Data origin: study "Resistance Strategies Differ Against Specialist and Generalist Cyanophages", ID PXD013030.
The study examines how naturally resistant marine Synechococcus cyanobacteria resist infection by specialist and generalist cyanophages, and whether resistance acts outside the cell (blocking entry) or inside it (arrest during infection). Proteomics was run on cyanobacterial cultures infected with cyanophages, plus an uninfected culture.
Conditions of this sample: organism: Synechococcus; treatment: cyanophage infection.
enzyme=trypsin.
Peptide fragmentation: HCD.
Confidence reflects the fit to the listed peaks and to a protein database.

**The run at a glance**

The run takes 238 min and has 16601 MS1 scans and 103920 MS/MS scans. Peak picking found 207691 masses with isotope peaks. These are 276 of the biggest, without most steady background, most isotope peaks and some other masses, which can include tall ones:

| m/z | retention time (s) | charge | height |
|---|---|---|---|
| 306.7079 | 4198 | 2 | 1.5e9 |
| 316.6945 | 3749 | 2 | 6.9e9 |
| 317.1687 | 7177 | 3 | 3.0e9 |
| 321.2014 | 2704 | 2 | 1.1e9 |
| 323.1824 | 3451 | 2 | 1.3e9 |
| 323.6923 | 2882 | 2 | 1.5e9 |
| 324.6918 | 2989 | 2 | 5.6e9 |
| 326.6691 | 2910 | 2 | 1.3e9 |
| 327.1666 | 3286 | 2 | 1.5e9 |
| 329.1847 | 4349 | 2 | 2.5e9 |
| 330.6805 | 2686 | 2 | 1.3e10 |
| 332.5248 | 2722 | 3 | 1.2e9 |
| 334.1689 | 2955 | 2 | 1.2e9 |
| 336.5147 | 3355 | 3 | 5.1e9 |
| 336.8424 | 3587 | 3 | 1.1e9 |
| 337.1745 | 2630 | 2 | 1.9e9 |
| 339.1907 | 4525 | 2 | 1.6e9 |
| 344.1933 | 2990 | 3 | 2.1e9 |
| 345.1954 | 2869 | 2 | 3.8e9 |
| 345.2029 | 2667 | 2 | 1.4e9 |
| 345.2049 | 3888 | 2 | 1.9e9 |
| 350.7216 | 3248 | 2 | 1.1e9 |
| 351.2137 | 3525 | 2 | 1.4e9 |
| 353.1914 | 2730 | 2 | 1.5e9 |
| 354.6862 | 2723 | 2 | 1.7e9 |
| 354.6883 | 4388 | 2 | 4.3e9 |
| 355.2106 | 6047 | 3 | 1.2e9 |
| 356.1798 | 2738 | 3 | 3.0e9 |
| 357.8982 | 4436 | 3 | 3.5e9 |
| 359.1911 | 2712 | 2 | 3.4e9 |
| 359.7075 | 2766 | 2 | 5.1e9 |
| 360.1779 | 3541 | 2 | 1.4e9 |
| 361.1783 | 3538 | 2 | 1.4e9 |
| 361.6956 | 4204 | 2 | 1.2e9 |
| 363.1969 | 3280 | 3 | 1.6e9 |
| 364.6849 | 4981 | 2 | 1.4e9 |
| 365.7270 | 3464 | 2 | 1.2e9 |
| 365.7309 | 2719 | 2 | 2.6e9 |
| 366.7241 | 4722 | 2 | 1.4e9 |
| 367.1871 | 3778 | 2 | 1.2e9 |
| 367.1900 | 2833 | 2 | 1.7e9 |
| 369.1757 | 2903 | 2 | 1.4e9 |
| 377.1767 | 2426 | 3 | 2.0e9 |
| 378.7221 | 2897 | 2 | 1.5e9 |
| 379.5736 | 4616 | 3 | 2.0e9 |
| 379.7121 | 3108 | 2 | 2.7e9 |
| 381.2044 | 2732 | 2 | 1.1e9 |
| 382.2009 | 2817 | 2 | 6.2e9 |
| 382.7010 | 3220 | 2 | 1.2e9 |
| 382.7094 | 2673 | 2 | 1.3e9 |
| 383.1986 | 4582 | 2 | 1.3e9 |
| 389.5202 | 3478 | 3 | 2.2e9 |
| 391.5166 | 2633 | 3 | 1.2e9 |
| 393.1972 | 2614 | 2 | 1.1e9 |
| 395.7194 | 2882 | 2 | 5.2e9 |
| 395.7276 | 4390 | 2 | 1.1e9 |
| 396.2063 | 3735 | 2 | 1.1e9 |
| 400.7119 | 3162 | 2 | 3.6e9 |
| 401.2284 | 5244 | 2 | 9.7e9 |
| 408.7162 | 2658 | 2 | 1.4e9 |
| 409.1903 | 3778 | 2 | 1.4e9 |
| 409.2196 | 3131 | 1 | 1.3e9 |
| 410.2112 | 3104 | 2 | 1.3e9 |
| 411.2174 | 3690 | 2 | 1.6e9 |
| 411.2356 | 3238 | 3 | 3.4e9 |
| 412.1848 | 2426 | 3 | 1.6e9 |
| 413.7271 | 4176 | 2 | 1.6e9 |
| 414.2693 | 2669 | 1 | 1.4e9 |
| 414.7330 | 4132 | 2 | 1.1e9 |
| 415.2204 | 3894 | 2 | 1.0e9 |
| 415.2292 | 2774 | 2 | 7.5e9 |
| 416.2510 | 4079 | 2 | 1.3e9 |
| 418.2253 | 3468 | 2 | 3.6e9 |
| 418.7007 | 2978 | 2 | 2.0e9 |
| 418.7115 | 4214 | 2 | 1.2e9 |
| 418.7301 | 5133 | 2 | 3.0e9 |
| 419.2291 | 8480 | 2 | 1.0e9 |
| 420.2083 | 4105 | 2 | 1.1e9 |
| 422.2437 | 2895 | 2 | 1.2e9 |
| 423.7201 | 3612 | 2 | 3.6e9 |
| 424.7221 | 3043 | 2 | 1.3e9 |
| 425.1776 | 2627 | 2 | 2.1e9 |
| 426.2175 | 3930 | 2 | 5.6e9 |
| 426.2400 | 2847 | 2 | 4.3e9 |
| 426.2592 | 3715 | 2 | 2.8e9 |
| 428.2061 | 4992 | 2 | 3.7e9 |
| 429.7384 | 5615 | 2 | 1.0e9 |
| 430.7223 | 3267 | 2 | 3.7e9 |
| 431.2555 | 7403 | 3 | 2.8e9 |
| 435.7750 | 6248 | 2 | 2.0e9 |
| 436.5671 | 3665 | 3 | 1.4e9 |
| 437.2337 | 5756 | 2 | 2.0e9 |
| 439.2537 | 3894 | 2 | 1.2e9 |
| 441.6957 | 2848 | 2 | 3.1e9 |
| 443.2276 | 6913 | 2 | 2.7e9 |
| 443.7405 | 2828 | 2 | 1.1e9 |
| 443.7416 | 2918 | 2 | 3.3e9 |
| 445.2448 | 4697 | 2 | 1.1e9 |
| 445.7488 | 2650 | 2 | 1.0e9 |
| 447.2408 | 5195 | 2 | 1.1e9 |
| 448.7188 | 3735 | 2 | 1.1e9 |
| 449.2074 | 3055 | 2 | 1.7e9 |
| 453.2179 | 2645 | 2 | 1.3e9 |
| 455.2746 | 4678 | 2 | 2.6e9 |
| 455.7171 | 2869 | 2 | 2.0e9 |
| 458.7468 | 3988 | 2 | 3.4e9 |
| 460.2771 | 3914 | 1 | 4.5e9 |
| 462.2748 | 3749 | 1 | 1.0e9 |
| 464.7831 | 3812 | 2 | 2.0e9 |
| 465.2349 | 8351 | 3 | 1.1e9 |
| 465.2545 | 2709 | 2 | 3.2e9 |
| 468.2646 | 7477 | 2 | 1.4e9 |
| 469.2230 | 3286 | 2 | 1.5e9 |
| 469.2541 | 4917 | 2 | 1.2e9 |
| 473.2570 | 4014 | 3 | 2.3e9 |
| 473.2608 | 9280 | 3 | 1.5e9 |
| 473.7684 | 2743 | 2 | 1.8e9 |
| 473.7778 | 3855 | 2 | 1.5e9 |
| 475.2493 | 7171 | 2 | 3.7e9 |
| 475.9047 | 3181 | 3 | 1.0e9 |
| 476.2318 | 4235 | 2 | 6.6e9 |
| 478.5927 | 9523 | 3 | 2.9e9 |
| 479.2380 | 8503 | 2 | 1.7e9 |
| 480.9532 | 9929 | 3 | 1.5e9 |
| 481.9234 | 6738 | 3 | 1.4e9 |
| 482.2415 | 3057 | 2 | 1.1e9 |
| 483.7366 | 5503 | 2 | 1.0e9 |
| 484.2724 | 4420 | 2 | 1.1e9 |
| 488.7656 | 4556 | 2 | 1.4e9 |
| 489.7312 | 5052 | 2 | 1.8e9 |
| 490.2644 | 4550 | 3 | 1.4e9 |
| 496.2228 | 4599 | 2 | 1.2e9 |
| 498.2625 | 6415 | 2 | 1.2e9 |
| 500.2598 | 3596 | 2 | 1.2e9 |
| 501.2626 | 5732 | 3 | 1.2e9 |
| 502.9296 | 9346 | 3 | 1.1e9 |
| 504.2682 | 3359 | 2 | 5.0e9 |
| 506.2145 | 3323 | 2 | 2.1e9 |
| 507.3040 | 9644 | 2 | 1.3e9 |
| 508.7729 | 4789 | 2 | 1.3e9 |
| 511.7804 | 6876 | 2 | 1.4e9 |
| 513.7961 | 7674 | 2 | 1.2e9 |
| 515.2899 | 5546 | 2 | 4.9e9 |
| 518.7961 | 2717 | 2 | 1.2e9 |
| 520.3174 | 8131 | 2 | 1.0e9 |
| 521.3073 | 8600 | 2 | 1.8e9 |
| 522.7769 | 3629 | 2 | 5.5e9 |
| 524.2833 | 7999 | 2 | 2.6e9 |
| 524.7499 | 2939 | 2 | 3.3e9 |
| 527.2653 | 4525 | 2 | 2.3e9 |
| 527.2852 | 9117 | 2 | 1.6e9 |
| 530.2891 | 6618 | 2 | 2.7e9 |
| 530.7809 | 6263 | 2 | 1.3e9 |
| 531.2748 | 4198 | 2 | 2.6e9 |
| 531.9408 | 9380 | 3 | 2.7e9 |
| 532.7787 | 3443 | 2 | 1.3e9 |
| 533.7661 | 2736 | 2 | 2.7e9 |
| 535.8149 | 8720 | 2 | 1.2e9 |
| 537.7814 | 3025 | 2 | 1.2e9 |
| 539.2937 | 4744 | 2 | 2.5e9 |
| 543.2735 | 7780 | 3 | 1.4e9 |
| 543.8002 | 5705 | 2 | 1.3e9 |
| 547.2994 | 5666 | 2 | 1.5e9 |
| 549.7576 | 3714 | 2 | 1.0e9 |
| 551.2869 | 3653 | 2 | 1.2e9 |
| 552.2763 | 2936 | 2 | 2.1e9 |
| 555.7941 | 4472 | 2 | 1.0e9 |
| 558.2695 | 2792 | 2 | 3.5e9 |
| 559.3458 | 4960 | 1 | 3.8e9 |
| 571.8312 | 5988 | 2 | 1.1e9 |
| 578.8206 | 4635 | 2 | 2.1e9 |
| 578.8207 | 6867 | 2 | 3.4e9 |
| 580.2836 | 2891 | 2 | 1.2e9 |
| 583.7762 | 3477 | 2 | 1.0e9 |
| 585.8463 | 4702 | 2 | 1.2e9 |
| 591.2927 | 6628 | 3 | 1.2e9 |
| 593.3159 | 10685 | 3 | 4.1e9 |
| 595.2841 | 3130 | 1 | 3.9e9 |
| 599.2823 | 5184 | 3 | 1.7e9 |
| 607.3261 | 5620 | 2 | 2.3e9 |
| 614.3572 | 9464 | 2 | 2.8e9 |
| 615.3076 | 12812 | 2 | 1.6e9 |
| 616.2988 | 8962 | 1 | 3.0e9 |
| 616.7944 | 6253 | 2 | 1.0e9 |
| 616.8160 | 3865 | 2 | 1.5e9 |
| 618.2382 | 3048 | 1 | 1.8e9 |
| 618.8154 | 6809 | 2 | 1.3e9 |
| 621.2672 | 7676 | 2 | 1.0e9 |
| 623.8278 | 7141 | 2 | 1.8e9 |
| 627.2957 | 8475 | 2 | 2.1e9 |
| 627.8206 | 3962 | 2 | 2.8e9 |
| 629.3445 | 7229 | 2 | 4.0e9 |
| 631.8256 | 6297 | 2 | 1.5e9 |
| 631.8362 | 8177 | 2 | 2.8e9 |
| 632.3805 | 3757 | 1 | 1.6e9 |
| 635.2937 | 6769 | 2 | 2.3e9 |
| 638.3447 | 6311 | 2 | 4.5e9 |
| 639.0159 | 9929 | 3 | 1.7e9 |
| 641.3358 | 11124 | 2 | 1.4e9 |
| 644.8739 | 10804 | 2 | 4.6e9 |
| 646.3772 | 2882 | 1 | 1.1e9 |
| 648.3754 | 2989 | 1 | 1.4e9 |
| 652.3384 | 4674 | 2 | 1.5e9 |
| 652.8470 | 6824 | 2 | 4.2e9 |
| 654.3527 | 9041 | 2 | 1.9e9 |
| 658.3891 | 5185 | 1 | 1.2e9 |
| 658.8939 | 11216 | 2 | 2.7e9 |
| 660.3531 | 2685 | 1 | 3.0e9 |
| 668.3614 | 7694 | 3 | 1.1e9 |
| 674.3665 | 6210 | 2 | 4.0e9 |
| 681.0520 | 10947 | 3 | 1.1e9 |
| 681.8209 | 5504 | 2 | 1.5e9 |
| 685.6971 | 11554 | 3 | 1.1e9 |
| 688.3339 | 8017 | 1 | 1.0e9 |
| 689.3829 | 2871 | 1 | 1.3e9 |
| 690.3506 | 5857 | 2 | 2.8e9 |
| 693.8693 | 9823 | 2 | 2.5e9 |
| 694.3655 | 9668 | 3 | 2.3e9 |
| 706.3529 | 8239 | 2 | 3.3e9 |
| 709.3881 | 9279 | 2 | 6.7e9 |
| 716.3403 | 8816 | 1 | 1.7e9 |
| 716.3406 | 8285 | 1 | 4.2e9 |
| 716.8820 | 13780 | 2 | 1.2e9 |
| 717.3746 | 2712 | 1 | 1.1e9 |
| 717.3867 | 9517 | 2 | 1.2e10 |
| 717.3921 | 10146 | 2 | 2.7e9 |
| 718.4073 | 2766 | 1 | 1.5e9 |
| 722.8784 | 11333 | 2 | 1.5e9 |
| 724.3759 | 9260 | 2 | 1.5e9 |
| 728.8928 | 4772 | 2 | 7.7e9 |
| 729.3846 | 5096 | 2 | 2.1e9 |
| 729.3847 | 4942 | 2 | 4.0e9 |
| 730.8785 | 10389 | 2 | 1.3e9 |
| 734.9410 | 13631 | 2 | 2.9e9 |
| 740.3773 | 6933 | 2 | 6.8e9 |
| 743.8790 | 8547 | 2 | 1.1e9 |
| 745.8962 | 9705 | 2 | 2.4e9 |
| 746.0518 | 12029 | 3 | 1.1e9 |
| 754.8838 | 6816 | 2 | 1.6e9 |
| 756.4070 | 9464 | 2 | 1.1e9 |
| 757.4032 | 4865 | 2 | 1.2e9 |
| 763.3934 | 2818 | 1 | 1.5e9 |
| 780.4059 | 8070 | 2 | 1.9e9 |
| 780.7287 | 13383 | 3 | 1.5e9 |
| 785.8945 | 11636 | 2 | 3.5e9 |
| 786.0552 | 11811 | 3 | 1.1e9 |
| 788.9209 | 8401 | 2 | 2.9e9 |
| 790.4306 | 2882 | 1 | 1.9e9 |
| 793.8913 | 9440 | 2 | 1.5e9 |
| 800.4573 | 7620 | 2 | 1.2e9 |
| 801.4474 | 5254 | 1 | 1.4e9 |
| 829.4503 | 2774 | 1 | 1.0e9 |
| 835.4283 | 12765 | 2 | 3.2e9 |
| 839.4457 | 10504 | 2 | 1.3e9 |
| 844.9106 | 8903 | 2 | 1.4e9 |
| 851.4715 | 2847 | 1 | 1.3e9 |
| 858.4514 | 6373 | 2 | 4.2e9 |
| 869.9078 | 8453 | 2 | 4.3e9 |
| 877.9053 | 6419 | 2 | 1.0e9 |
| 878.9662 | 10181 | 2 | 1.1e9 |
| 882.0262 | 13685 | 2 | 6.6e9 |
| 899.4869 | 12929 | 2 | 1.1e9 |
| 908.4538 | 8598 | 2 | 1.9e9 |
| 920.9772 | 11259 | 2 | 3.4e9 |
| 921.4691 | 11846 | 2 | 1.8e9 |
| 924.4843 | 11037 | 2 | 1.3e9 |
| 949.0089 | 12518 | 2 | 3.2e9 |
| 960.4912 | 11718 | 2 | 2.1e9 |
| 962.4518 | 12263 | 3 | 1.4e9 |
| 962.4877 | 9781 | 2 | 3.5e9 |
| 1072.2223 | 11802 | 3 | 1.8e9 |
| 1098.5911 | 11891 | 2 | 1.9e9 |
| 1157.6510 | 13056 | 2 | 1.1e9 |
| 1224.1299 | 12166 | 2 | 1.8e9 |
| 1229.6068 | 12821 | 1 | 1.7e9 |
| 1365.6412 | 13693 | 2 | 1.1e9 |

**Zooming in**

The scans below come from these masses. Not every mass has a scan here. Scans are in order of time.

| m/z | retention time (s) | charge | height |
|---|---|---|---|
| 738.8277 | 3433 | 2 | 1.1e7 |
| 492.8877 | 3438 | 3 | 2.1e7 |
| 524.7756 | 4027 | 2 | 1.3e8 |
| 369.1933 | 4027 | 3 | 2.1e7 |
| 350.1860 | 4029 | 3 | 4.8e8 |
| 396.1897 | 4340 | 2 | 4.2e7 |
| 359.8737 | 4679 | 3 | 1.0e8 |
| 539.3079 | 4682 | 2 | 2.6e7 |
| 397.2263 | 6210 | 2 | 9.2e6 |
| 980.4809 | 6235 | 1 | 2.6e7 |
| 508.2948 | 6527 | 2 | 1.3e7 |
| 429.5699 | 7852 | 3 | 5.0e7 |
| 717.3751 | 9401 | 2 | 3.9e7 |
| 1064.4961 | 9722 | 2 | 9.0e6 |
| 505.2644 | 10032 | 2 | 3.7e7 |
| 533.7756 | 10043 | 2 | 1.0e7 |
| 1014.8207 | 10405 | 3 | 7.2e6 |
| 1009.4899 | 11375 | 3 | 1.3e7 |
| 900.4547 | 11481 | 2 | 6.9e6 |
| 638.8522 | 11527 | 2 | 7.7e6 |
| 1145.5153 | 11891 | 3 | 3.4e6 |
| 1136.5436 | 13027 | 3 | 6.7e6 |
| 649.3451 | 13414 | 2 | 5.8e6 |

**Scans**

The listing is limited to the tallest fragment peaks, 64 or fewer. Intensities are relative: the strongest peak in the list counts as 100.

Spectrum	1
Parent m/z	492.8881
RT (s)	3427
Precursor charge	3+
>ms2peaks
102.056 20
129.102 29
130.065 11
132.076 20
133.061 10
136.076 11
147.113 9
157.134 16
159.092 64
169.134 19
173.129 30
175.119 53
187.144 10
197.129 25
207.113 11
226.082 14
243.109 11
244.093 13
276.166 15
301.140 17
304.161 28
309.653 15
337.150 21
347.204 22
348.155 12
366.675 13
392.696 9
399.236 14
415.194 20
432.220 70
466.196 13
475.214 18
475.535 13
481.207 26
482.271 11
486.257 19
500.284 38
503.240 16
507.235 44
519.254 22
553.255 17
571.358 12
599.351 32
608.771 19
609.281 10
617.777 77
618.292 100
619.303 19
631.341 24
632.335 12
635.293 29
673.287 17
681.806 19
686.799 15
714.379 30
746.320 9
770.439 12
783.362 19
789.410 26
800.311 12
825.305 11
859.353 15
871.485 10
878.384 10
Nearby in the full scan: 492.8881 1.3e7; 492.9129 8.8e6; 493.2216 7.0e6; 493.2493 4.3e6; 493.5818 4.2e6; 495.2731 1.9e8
Likeliest peptide: NQERDSEWQER
Estimated confidence: 99%
Peak labels:
102.056 immonium E
159.092 immonium W
175.119 y1
226.082 b2-NH3
243.109 b2
301.140 y4-NH3^2
304.161 y2
309.653 y4^2
415.194 y3-NH3
432.220 y3
466.196 y7-H2O^2
553.255 y8^2
608.771 y9-H2O^2
617.777 y9^2
673.287 y10-NH3^2
681.806 y10^2
859.353 b7
Likely also present: RLETVDQQC[Carbamidomethyl]ATR [z=3] - y2 276.166, y3 347.204, b3 399.236, b4 500.284, y4 507.235, b5 599.351, y5 635.293, b6 714.379, y7 878.384

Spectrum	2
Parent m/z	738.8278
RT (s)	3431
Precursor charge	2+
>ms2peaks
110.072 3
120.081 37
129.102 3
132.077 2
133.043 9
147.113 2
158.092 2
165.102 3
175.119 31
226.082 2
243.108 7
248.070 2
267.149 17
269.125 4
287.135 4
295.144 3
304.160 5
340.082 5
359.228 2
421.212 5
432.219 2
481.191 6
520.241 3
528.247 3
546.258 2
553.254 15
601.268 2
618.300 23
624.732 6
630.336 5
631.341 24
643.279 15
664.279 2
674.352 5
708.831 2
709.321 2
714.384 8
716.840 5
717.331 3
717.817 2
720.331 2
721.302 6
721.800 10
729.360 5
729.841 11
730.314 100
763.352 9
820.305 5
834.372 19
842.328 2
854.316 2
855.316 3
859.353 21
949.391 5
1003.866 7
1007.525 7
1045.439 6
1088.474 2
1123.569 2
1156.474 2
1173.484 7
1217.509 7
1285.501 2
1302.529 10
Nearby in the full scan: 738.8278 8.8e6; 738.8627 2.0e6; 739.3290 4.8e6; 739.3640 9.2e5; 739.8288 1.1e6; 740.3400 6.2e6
The same neutral mass as scan 1, at another charge and at about the same time. Recurring here: that scan's b2, b7, y1, y2, y3 and y8^2.
Likeliest peptide: NQERDSEWQER
Estimated confidence: 99%
Peak labels:
158.092 y1-NH3
175.119 y1
226.082 b2-NH3
243.108 b2
287.135 y2-NH3
304.160 y2
432.219 y3
528.247 b4
553.254 y8^2
601.268 y4-NH3
618.300 y4
643.279 b5
730.314 b6
834.372 y6
842.328 b7-NH3
859.353 b7
949.391 y7
1045.439 b8
1088.474 y8-NH3
1156.474 b9-NH3
1173.484 b9
1217.509 y9-NH3
1285.501 b10-NH3
1302.529 b10

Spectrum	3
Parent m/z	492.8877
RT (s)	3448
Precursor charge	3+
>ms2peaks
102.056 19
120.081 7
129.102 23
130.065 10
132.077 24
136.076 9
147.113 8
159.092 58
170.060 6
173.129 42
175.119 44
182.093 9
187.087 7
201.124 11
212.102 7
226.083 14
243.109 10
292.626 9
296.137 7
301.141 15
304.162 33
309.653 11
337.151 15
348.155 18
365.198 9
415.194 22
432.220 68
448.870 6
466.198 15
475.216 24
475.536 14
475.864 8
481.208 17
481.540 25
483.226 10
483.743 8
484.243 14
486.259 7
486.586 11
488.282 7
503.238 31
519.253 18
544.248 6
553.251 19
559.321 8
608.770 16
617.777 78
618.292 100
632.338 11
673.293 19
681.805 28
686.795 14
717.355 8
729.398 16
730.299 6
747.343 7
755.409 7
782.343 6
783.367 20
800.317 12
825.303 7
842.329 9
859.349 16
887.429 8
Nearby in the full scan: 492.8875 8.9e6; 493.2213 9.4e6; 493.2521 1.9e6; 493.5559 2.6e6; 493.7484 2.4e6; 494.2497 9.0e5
Same neutral mass as scan 2, at another charge and at about the same time. Shared peaks include that scan's b2, b7, y1, y2, y3 and y8^2.
Likeliest peptide: NQERDSEWQER
Estimated confidence: 99%
Peak labels:
102.056 immonium E
159.092 immonium W
175.119 y1
226.083 b2-NH3
243.109 b2
301.141 y4-NH3^2
304.162 y2
309.653 y4^2
415.194 y3-NH3
432.220 y3
466.198 y7-H2O^2
544.248 y8-H2O^2
553.251 y8^2
608.770 y9-H2O^2
617.777 y9^2
673.293 y10-NH3^2
681.805 y10^2
747.343 y5
842.329 b7-NH3
859.349 b7

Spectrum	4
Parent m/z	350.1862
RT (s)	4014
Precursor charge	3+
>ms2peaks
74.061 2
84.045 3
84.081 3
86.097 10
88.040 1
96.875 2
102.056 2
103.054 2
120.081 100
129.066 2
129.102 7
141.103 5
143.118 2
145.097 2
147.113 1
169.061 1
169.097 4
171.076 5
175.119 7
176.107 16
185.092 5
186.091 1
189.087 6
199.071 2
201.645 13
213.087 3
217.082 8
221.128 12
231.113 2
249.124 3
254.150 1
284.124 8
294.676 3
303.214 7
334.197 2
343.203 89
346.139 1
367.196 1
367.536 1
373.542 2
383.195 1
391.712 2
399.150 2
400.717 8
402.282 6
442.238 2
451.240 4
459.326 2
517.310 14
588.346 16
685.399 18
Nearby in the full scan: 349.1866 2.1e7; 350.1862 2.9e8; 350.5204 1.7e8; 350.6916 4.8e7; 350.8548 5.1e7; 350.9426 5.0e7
Likeliest peptide: FTDPADVKR
Estimated confidence: 99%
Peak labels:
74.061 immonium T
84.081 immonium K-NH3
88.040 immonium D
120.081 immonium F
141.103 int PA-CO
169.097 int PA
175.119 y1
185.092 int DP-CO
189.087 int TD-CO
199.071 int TD-H2O
201.645 y3^2
213.087 int DP
217.082 int TD
221.128 a2
231.113 b2-H2O
249.124 b2
284.124 int DPA
294.676 y5^2
303.214 y2
334.197 y6-H2O^2
343.203 y6^2
346.139 b3-H2O
383.195 int PADV
391.712 y7-H2O^2
399.150 int DPAD
400.717 y7^2
402.282 y3
442.238 y8-H2O^2
451.240 y8^2
517.310 y4
588.346 y5
685.399 y6

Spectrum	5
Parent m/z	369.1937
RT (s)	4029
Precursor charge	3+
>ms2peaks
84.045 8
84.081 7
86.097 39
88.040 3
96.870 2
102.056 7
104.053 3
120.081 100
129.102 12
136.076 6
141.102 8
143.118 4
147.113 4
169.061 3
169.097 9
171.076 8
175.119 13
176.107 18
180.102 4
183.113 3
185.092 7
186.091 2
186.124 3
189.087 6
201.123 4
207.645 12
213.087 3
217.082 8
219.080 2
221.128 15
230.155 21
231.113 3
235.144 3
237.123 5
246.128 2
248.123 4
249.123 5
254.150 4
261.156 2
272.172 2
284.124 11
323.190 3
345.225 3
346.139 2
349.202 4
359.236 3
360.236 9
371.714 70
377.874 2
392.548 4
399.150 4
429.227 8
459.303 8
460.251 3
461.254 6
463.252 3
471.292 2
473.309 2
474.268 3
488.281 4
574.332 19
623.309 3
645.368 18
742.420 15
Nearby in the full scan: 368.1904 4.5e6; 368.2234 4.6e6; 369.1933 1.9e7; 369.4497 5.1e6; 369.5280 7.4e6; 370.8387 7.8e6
Relative to scan 4, the neutral mass is about 57.02 Da heavier. Shared peaks include that scan's b2 and y1. Moved by the same mass, divided by the ion's charge: scan 4's y2 to 360.236, y3 to 459.303, y3^2 to 230.155, y4 to 574.332, y5 to 645.368.
Likeliest peptide: FTDPADVK[Carbamidomethyl]R
Estimated confidence: 90%
Peak labels:
88.040 immonium D
120.081 immonium F
141.102 int PA-CO
169.097 int PA
175.119 y1
185.092 int DP-CO
189.087 int TD-CO
213.087 int DP
217.082 int TD
221.128 a2
230.155 y3^2
231.113 b2-H2O
249.123 b2
284.124 int DPA
323.190 y5^2
346.139 b3-H2O
360.236 y2
371.714 y6^2
399.150 int DPAD
429.227 y7^2
459.303 y3
574.332 y4
645.368 y5
742.420 y6

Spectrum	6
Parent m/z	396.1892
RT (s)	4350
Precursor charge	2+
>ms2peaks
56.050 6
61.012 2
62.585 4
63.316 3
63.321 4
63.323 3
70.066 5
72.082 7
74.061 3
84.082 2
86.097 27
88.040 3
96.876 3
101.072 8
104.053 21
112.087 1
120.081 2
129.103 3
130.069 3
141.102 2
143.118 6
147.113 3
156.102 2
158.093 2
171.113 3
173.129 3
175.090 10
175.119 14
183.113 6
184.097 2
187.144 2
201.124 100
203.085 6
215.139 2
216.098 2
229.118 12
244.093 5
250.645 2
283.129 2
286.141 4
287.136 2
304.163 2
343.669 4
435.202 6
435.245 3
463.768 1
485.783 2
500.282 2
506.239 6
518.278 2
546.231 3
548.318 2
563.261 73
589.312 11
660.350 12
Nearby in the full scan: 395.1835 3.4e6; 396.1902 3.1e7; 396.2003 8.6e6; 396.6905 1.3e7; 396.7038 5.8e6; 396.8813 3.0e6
Likeliest peptide: DLGAMER
Estimated confidence: 99%
Peak labels:
86.097 immonium L/I
88.040 a1
104.053 immonium M
112.087 immonium R-NH3
143.118 int LG-CO
158.093 y1-NH3
171.113 int LG
175.090 int AM-CO
175.119 y1
201.124 a2
203.085 int AM
229.118 b2
286.141 b3
287.136 y2-NH3
304.163 y2
435.202 y3
506.239 y4
546.231 y5-NH3
563.261 y5

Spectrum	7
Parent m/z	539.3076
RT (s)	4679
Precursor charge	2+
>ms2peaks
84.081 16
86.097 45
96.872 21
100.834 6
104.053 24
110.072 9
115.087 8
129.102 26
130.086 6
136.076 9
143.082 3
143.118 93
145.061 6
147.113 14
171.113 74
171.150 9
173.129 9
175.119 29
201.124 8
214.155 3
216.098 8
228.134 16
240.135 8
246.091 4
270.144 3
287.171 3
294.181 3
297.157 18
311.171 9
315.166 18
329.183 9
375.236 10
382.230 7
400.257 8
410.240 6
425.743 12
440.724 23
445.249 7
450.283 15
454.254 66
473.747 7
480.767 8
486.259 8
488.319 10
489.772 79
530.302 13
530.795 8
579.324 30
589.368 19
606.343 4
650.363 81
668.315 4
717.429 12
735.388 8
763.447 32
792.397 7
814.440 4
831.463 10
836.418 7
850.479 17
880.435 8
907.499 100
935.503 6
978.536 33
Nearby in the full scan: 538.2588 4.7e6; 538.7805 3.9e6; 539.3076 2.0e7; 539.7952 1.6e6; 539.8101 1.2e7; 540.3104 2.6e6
Likeliest peptide: VAGSIAEFKR
Estimated confidence: 99%
Peak labels:
84.081 immonium K-NH3
86.097 immonium L/I
143.118 a2
145.061 int GS
171.113 b2
173.129 int SI-CO
175.119 y1
201.124 int SI
216.098 int AGS
228.134 b3
287.171 a4
297.157 b4-H2O
315.166 b4
329.183 int AGSI
382.230 y6^2
410.240 b5-H2O
425.743 y7^2
445.249 y8-H2O^2
450.283 y3
454.254 y8^2
480.767 y9-H2O^2
489.772 y9^2
530.302 parent-H2O^2
530.795 parent-NH3^2
579.324 y4
650.363 y5
763.447 y6
850.479 y7
907.499 y8
978.536 y9

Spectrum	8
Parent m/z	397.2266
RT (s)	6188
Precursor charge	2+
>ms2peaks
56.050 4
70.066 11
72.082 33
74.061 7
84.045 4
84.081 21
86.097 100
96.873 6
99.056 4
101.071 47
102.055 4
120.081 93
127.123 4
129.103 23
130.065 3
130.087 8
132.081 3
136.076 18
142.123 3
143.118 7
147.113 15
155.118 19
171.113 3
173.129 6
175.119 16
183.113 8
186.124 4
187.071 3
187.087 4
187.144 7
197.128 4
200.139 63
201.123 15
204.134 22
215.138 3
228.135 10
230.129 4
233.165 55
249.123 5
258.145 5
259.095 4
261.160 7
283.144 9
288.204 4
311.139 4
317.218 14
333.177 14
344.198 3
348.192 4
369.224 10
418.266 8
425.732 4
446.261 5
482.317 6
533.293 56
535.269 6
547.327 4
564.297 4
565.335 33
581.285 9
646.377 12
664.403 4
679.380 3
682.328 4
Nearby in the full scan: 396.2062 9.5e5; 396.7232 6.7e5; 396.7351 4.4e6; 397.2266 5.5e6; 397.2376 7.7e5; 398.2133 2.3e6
Likeliest peptide: FLSIGEK
Estimated confidence: 75%
Close rivals: FISIGEK 20%
Peak labels, taking the likeliest candidate:
84.045 immonium E-H2O
84.081 immonium K-NH3
86.097 immonium L/I
102.055 immonium E
120.081 immonium F
129.103 y1-H2O
130.087 y1-NH3
143.118 int IG-CO
147.113 y1
171.113 int IG
173.129 int LS-CO
183.113 int LS-H2O
187.071 int GE
201.123 int LS
233.165 a2
258.145 y2-H2O
261.160 b2
333.177 y3
348.192 b3
446.261 y4
533.293 y5
646.377 y6

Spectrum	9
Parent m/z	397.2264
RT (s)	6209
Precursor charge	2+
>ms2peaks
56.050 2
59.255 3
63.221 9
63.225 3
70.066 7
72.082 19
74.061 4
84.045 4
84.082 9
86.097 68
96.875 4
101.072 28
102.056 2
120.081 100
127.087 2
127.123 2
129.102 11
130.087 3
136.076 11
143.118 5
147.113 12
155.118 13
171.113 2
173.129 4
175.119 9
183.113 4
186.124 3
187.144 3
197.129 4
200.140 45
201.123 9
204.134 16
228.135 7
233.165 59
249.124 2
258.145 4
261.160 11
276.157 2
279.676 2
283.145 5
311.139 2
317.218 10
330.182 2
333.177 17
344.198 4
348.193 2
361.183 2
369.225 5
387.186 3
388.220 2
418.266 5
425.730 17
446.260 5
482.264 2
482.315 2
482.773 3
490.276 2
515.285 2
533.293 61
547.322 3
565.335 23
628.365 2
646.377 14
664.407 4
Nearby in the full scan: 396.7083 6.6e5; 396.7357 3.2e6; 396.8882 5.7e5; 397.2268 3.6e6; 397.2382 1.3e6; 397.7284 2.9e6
Likeliest peptide: FLSIGEK
Estimated confidence: 75%
Close rivals: FISIGEK 20%
Peak labels, taking the likeliest candidate:
84.045 immonium E-H2O
84.082 immonium K-NH3
86.097 immonium L/I
102.056 immonium E
120.081 immonium F
129.102 y1-H2O
130.087 y1-NH3
143.118 int IG-CO
147.113 y1
171.113 int IG
173.129 int LS-CO
183.113 int LS-H2O
201.123 int LS
233.165 a2
258.145 y2-H2O
261.160 b2
276.157 y2
330.182 b3-H2O
333.177 y3
348.193 b3
387.186 int SIGE
388.220 parent-H2O^2
446.260 y4
515.285 y5-H2O
533.293 y5
628.365 y6-H2O
646.377 y6

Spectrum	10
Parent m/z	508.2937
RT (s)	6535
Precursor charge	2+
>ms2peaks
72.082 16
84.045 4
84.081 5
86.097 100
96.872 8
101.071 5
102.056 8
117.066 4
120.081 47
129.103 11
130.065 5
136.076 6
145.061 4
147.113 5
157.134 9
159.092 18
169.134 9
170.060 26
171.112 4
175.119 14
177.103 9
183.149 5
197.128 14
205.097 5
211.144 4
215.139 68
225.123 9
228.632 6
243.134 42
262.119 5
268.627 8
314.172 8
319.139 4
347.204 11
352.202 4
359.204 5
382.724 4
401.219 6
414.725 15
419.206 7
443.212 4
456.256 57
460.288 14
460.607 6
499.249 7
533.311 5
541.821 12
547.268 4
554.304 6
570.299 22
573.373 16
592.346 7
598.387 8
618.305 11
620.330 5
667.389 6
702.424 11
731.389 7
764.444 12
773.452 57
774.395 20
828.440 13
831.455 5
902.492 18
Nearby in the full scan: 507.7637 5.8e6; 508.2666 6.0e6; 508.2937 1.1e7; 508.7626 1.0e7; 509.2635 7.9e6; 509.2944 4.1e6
Likeliest peptide: IEAELIATR
Estimated confidence: 99%
Peak labels:
84.045 immonium E-H2O
86.097 immonium L/I
102.056 immonium E
175.119 y1
215.139 a2
225.123 b2-H2O
243.134 b2
314.172 b3
347.204 y3
443.212 b4
460.288 y4
573.373 y5
773.452 y7
902.492 y8
Likely also present: ELGFNPPSR [z=2] - y3 359.204, y4 456.256, y5 570.299, y7 774.395

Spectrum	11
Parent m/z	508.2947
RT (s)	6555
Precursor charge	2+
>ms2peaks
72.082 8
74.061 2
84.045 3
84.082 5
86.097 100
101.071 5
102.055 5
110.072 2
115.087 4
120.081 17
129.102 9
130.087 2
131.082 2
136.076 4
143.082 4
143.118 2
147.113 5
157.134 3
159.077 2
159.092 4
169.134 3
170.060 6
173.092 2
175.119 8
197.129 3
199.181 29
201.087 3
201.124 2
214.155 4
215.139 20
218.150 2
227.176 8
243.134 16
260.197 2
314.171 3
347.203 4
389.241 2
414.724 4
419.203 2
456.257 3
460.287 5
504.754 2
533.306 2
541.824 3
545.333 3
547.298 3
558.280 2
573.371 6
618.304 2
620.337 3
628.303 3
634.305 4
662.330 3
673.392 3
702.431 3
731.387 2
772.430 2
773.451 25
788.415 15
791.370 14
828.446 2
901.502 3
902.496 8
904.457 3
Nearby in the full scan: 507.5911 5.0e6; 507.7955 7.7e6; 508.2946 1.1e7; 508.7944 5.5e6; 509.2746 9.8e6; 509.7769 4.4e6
The same precursor as scan 10 and at about the same time. Recurring here: scan 10's b2, b3, y1, y3, y4, y5, y7 and y8.
Likeliest peptide: IEAELIATR
Estimated confidence: 99%
Peak labels:
74.061 immonium T
84.045 immonium E-H2O
86.097 immonium L/I
102.055 immonium E
173.092 int AT
175.119 y1
199.181 int LI-CO
201.087 int EA
215.139 a2
227.176 int LI
243.134 b2
314.171 b3
347.203 y3
460.287 y4
573.371 y5
773.451 y7
902.496 y8

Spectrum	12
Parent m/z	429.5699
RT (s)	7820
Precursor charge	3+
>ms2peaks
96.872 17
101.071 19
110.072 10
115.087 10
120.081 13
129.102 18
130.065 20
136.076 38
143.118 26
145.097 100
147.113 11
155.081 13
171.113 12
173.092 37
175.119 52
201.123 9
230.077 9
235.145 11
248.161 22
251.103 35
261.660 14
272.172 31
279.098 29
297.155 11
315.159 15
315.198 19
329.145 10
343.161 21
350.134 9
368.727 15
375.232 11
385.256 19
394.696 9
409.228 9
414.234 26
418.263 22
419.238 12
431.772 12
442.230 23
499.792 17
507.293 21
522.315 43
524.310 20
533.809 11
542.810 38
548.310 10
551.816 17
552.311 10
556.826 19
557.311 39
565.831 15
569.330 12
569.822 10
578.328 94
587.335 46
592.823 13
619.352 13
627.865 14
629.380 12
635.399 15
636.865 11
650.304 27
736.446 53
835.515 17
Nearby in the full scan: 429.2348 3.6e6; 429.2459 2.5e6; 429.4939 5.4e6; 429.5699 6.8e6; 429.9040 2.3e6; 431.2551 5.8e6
Likeliest peptide: TADYVTLHIPR with an M+1 precursor
Estimated confidence: 90%
Peak labels:
110.072 immonium H
136.076 immonium Y
145.097 a2
155.081 b2-H2O
173.092 b2
175.119 y1
261.660 y4^2
272.172 y2
350.134 int ADY
368.727 y6^2
385.256 y3
418.263 y7^2
499.792 y8^2
522.315 y4
557.311 y9^2
592.823 y10^2
635.399 y5
736.446 y6
835.515 y7

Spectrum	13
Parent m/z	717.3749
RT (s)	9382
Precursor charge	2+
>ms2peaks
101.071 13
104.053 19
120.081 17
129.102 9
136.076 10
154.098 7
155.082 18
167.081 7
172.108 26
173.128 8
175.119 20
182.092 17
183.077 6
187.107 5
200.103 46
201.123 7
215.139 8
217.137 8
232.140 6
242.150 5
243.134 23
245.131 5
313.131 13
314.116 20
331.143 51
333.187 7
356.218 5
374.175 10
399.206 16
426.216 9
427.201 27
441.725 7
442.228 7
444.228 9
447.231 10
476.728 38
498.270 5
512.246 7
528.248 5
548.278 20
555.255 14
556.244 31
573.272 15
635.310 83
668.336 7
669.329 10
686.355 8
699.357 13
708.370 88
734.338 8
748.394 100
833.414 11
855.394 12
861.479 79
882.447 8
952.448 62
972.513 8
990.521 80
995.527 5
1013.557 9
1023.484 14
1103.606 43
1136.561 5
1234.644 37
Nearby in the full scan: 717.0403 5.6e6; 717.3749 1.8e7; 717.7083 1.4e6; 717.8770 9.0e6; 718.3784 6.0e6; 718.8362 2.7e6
Likeliest peptide: QAMLEILSTNTGR
Estimated confidence: 99%
Peak labels:
101.071 a1
104.053 immonium M
172.108 a2
173.128 int LS-CO
175.119 y1
182.092 b2-H2O
183.077 b2-NH3
200.103 b2
201.123 int LS
215.139 int LE-CO
217.137 int ML-CO
232.140 y2
243.134 int LE
245.131 int ML
313.131 b3-H2O
314.116 b3-NH3
331.143 b3
333.187 y3
356.218 int LEI
374.175 int MLE
426.216 b4-H2O
427.201 b4-NH3
444.228 b4
447.231 y4
548.278 y5
555.255 b5-H2O
556.244 b5-NH3
573.272 b5
635.310 y6
669.329 b6-NH3
686.355 b6
708.370 parent-H2O^2
748.394 y7
861.479 y8
972.513 y9-H2O
990.521 y9
1103.606 y10
1234.644 y11

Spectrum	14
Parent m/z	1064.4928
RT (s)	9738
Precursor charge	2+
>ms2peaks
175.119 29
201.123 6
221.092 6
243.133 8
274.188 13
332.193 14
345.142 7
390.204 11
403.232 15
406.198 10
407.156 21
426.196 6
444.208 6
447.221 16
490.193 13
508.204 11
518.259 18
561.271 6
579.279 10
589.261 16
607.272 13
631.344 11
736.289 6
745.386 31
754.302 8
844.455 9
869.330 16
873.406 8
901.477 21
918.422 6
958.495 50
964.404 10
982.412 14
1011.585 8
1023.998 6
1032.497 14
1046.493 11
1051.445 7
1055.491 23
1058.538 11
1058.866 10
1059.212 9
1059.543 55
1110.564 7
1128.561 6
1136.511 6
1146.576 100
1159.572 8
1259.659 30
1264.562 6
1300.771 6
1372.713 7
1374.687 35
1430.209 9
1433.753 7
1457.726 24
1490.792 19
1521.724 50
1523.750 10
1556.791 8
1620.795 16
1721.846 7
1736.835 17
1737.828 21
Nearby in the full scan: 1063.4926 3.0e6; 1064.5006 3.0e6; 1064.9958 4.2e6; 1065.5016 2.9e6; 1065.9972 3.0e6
Likeliest peptide: YGADTVM[Oxidation]DLSTGGVNLDEVR
Estimated confidence: 90%
Peak labels:
175.119 y1
201.123 int TV
221.092 b2
274.188 y2
345.142 int GADT
403.232 y3
407.156 b4
490.193 b5-H2O
508.204 b5
518.259 y4
579.279 a6
589.261 b6-H2O
607.272 b6
631.344 y5
736.289 b7-H2O
745.386 y6
754.302 b7
844.455 y7
869.330 b8
901.477 y8
918.422 b9-CH4SO
958.495 y9
964.404 b9-H2O
982.412 b9
1032.497 parent-CH4SO^2
1051.445 b10-H2O
1055.491 parent-H2O^2
1059.543 y10
1128.561 y11-H2O
1146.576 y11
1259.659 y12
1374.687 y13
1457.726 y14-CH4SO
1521.724 y14
1556.791 y15-CH4SO
1620.795 y15
1721.846 y16

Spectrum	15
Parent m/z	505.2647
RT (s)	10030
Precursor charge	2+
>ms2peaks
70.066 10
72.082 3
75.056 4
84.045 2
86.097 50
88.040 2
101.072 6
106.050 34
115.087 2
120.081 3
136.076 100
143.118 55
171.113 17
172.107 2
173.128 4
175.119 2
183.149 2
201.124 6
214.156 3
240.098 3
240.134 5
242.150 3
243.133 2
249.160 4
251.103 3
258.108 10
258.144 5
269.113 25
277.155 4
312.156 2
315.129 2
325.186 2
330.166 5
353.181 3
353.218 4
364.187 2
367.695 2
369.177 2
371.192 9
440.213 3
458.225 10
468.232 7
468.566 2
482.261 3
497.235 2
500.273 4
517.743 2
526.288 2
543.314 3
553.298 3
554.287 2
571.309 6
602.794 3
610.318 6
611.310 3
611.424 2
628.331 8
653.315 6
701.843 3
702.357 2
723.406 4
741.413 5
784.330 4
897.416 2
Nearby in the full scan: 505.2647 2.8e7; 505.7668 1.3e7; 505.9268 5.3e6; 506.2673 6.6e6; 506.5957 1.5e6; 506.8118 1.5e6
Likeliest peptide: GISLEQIYS
Estimated confidence: 99%
Peak labels:
84.045 immonium E-H2O
86.097 immonium L/I
88.040 y1-H2O
101.072 immonium Q
106.050 y1
136.076 immonium Y
143.118 a2
171.113 b2
173.128 int IS-CO
201.124 int IS
214.156 int QI-CO
240.098 int EQ-H2O
240.134 b3-H2O
242.150 int QI
243.133 int LE
249.160 int IY-CO
251.103 y2-H2O
258.108 int EQ
258.144 b3
269.113 y2
277.155 int IY
312.156 int SLE-H2O
330.166 int SLE
353.181 int LEQ-H2O
353.218 b4-H2O
364.187 y3-H2O
371.192 int LEQ
458.225 int SLEQ
482.261 b5-H2O
500.273 b5
610.318 b6-H2O
611.310 b6-NH3
628.331 b6
723.406 b7-H2O
741.413 b7

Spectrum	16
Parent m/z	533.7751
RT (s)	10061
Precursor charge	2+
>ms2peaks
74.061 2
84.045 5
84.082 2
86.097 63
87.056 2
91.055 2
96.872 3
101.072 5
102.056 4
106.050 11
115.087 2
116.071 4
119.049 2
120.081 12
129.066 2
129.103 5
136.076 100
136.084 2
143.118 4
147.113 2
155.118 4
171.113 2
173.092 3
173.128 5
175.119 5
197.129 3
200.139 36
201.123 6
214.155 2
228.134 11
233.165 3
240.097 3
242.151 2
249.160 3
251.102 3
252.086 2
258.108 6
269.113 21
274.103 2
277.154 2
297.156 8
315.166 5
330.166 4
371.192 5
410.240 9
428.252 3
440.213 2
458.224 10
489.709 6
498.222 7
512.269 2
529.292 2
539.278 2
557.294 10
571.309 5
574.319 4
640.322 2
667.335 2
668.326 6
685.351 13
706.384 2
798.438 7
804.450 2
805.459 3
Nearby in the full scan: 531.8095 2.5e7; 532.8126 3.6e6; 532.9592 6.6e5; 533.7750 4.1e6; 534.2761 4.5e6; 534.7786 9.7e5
Compared with scan 15, this peptide measures about 57.02 Da heavier. The peaks in common include scan 15's y1 and y2. Shifted by that mass: scan 15's b2 to 228.134, b3 to 315.166, b5 to 557.294, b6 to 685.351, b7 to 798.438.
Likeliest peptide: [Carbamidomethyl]-GISLEQIYS
Estimated confidence: 70%
Close rivals: anything else 30%
Peak labels:
84.045 immonium E-H2O
86.097 immonium L/I
87.056 a1
101.072 immonium Q
102.056 immonium E
106.050 y1
136.076 immonium Y
173.128 int IS-CO
200.139 a2
201.123 int IS
214.155 int QI-CO
228.134 b2
240.097 int EQ-H2O
242.151 int QI
249.160 int IY-CO
251.102 y2-H2O
258.108 int EQ
269.113 y2
277.154 int IY
297.156 b3-H2O
315.166 b3
330.166 int SLE
371.192 int LEQ
410.240 b4-H2O
428.252 b4
458.224 int SLEQ
539.278 b5-H2O
557.294 b5
667.335 b6-H2O
668.326 b6-NH3
685.351 b6
798.438 b7

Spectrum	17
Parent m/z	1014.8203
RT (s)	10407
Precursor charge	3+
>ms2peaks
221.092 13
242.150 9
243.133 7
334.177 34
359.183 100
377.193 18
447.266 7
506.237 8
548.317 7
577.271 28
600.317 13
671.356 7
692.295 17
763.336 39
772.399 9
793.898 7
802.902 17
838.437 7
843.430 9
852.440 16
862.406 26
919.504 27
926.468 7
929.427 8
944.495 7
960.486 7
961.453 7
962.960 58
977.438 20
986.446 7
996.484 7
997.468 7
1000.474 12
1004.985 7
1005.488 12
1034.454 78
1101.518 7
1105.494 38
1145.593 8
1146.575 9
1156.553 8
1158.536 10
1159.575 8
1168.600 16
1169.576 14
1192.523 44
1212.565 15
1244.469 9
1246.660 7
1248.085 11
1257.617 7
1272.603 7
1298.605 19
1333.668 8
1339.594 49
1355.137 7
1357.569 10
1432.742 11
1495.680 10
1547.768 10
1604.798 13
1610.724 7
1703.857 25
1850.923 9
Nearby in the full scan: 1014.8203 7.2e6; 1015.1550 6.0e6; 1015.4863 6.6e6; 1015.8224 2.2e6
Likeliest peptide: GYLLTASGRPETSVDGVFSAGDVADAEW[Oxidation]R
Estimated confidence: 75%
Close rivals: anything else 25%
Peak labels:
221.092 b2
334.177 b3
359.183 y2-H2O
377.193 y2
447.266 b4
506.237 y3
548.317 b5
577.271 y4
692.295 y5
763.336 y6
793.898 b16-H2O^2
802.902 b16^2
843.430 b17-H2O^2
852.440 b17^2
862.406 y7
919.504 b9
960.486 b19-H2O^2
977.438 y8
996.484 b20-NH3^2
1004.985 b20^2
1005.488 b20^2 M+1
1034.454 y9
1105.494 y10
1145.593 b11
1192.523 y11
1212.565 y23^2
1246.660 b12
1248.085 y24^2
1298.605 y25^2
1333.668 b13
1339.594 y12
1355.137 y26^2
1432.742 b14
1495.680 y14
1547.768 b15
1604.798 b16
1610.724 y15
1703.857 b17
1850.923 b18

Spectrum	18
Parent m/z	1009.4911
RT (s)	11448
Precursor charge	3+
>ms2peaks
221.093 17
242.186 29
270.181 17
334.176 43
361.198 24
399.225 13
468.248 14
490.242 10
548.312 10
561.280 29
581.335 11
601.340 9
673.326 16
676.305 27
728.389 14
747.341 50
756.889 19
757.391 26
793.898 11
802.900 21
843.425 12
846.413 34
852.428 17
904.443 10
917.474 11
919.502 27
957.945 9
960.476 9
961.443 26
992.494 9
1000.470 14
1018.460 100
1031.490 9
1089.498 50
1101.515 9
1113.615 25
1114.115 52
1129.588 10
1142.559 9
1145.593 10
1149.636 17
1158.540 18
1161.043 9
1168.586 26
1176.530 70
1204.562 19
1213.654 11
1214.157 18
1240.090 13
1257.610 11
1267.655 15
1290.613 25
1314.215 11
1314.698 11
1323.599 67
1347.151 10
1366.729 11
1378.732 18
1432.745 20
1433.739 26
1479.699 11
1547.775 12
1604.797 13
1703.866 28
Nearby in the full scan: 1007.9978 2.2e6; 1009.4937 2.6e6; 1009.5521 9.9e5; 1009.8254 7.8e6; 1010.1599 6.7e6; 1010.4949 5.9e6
Likeliest peptide: GYLLTASGRPETSVDGVFSAGDVADAEWR
Estimated confidence: 99%
Peak labels:
221.093 b2
334.176 b3
361.198 y2
490.242 y3
548.312 b5
561.280 y4
601.340 b6-H2O
676.305 y5
747.341 y6
793.898 b16-H2O^2
802.900 b16^2
843.425 b17-H2O^2
846.413 y7
852.428 b17^2
919.502 b9
960.476 b19-H2O^2
961.443 y8
1018.460 y9
1089.498 y10
1145.593 b11
1161.043 y22^2
1176.530 y11
1204.562 y23^2
1240.090 y24^2
1290.613 y25^2
1323.599 y12
1347.151 y26^2
1432.745 b14
1433.739 b14 M+1
1479.699 y14
1547.775 b15
1604.797 b16
1703.866 b17

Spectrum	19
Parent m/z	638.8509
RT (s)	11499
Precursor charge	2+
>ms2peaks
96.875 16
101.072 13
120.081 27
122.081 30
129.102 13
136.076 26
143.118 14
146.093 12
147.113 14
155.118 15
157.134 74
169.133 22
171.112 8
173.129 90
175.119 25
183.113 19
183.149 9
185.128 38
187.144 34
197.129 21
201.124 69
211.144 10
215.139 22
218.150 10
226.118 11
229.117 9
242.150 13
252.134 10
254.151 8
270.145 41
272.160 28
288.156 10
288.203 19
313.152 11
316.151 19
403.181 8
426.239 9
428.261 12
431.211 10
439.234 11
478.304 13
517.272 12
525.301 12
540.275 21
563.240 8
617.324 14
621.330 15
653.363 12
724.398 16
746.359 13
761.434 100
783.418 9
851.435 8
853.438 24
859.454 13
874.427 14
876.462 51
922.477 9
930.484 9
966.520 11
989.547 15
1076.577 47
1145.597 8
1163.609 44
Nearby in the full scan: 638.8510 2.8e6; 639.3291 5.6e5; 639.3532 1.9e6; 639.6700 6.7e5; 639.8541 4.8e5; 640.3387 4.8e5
Likeliest peptide: ISSIDPWFLAK
Estimated confidence: 99%
Peak labels:
120.081 immonium F
129.102 y1-H2O
147.113 y1
157.134 int LA-CO
173.129 a2
183.113 b2-H2O
185.128 int LA
201.124 b2
218.150 y2
229.117 int ID
270.145 b3-H2O
288.156 b3
316.151 int SID
403.181 int SSID
431.211 int PWF
478.304 y4
761.434 y6
876.462 y7
989.547 y8
1076.577 y9
1145.597 y10-H2O
1163.609 y10

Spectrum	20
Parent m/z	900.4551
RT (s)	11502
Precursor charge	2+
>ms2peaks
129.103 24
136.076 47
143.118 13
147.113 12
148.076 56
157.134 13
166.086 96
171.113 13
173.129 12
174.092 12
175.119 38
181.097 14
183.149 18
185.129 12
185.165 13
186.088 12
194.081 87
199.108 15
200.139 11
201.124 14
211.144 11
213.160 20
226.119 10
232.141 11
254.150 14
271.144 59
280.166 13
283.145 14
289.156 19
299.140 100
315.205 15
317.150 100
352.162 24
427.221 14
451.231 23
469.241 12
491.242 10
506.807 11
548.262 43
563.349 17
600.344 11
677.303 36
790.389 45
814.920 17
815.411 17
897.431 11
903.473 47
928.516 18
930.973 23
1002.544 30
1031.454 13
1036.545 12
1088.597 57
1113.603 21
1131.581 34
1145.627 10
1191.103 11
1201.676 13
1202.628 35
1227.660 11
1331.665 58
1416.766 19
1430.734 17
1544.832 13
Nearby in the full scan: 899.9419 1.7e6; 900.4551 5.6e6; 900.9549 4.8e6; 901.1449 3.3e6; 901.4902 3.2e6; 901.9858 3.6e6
Likeliest peptide: GNPTVEAEVLLEGGAMGR
Estimated confidence: 99%
Peak labels:
175.119 y1
186.088 int GGA
232.141 y2
352.162 b4-H2O
427.221 int PTVE
451.231 b5-H2O
469.241 b5
491.242 y5
548.262 y6
677.303 y7
790.389 y8
814.920 y16^2
897.431 b9
903.473 y9
1002.544 y10
1131.581 y11
1202.628 y12
1331.665 y13
1430.734 y14

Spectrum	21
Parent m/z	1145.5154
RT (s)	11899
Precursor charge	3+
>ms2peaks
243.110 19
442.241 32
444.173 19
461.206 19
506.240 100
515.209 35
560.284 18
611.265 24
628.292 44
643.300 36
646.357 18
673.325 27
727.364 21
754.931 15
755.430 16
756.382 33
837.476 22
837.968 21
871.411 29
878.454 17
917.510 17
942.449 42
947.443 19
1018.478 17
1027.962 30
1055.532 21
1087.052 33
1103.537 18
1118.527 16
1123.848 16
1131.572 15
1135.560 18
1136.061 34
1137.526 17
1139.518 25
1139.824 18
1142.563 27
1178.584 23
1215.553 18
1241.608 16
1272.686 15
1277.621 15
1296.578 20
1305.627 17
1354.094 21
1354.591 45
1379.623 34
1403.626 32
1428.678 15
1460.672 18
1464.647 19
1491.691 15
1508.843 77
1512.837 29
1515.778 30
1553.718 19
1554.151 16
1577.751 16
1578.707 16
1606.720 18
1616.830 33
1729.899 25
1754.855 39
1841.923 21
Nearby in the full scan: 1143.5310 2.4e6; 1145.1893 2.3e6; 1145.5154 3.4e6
Likeliest peptide: DNVDALVDYMKDPTSYDGEYSIADLHPSM[Oxidation]R with an M+1 precursor
Estimated confidence: 95%
Peak labels:
442.241 y4-CH4SO
444.173 b4
506.240 y4
515.209 b5
611.265 b6-NH3
628.292 b6
643.300 y5
727.364 b7
756.382 y6
871.411 y7
878.454 y8-CH4SO
942.449 y8
1027.962 y18^2
1055.532 y9
1123.848 parent-CH4SO^3
1142.563 y10
1296.578 y22^2
1305.627 y11
1354.094 y23^2
1354.591 y23^2 M+1
1379.623 b12
1403.626 y24^2
1464.647 b26^2
1491.691 y13
1606.720 y14

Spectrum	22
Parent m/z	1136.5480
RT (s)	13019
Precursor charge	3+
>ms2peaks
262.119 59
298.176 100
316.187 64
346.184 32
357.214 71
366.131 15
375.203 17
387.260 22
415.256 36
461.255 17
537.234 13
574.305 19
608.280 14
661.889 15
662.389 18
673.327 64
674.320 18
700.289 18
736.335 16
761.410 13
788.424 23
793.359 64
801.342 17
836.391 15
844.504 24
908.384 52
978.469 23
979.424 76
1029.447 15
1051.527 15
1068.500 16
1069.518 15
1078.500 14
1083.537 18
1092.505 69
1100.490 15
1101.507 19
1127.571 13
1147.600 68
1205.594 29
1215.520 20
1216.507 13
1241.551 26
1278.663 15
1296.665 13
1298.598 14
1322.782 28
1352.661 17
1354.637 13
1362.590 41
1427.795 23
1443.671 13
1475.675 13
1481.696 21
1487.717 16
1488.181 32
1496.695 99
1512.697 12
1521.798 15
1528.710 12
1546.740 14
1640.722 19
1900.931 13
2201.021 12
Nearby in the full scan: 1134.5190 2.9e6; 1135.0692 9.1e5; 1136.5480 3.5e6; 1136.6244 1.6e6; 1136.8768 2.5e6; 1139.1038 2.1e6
Likeliest peptide: TTLVPSTSSGNHGDGTAAGTIEFILADGGAFDGNR with an M+1 precursor
Estimated confidence: 90%
Peak labels:
298.176 b3-H2O
316.187 b3
346.184 y3
387.260 a4
415.256 b4
608.280 y5
736.335 y7
793.359 y8
908.384 y9
979.424 y10
1092.505 y11
1101.507 b23^2
1205.594 y12
1352.661 y13
1354.637 b14
1481.696 y14
1488.181 y31-NH3^2
1496.695 y31^2
1512.697 b16

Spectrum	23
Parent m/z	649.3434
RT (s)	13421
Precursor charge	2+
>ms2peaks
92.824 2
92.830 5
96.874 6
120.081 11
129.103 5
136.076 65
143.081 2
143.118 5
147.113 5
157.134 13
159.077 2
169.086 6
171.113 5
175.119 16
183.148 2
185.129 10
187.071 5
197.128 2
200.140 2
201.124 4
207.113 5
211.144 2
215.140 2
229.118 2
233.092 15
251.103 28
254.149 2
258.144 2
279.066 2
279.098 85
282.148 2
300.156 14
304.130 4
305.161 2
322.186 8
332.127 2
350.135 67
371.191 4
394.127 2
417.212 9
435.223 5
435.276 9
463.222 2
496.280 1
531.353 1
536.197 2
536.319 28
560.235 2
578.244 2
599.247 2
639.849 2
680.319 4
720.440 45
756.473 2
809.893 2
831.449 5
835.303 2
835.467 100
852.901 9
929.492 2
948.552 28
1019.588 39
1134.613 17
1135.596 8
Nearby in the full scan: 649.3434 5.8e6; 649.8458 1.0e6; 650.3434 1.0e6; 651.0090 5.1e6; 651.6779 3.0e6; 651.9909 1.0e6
Likeliest peptide: YDALDALTLFR
Estimated confidence: 99%
Peak labels:
120.081 immonium F
136.076 immonium Y
157.134 int AL-CO
159.077 int DA-CO
175.119 y1
185.129 int AL
187.071 int DA
197.128 int LT-H2O
201.124 int LD-CO
215.140 int LT
229.118 int LD
251.103 a2
279.098 b2
300.156 int DAL
305.161 y2-NH3
322.186 y2
332.127 b3-H2O
350.135 b3
371.191 int ALDA
435.223 a4
435.276 y3
463.222 b4
536.319 y4
560.235 b5-H2O
578.244 b5
720.440 y6
835.467 y7
948.552 y8
1019.588 y9
1134.613 y10

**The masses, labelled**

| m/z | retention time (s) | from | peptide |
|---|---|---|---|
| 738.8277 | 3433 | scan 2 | NQERDSEWQER |
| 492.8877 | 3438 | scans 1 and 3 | NQERDSEWQER |
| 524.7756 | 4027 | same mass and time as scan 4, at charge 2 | FTDPADVKR |
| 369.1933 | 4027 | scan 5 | FTDPADVK[Carbamidomethyl]R |
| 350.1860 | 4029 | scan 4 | FTDPADVKR |
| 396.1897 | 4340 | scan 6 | DLGAMER |
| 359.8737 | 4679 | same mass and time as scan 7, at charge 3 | VAGSIAEFKR |
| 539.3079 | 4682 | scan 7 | VAGSIAEFKR |
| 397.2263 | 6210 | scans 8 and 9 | FLSIGEK (I or L uncertain) |
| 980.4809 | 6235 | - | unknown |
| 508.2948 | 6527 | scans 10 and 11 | IEAELIATR |
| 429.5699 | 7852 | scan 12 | TADYVTLHIPR with an M+1 precursor |
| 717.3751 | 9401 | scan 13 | QAMLEILSTNTGR |
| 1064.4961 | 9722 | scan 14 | YGADTVM[Oxidation]DLSTGGVNLDEVR |
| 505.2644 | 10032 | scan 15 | GISLEQIYS |
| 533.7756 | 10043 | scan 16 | [Carbamidomethyl]-GISLEQIYS (uncertain) |
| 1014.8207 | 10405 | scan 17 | GYLLTASGRPETSVDGVFSAGDVADAEW[Oxidation]R (uncertain) |
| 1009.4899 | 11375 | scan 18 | GYLLTASGRPETSVDGVFSAGDVADAEWR |
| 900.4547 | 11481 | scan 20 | GNPTVEAEVLLEGGAMGR |
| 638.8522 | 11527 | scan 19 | ISSIDPWFLAK |
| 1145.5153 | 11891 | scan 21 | DNVDALVDYMKDPTSYDGEYSIADLHPSM[Oxidation]R with an M+1 precursor |
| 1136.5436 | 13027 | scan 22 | TTLVPSTSSGNHGDGTAAGTIEFILADGGAFDGNR with an M+1 precursor |
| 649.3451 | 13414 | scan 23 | YDALDALTLFR |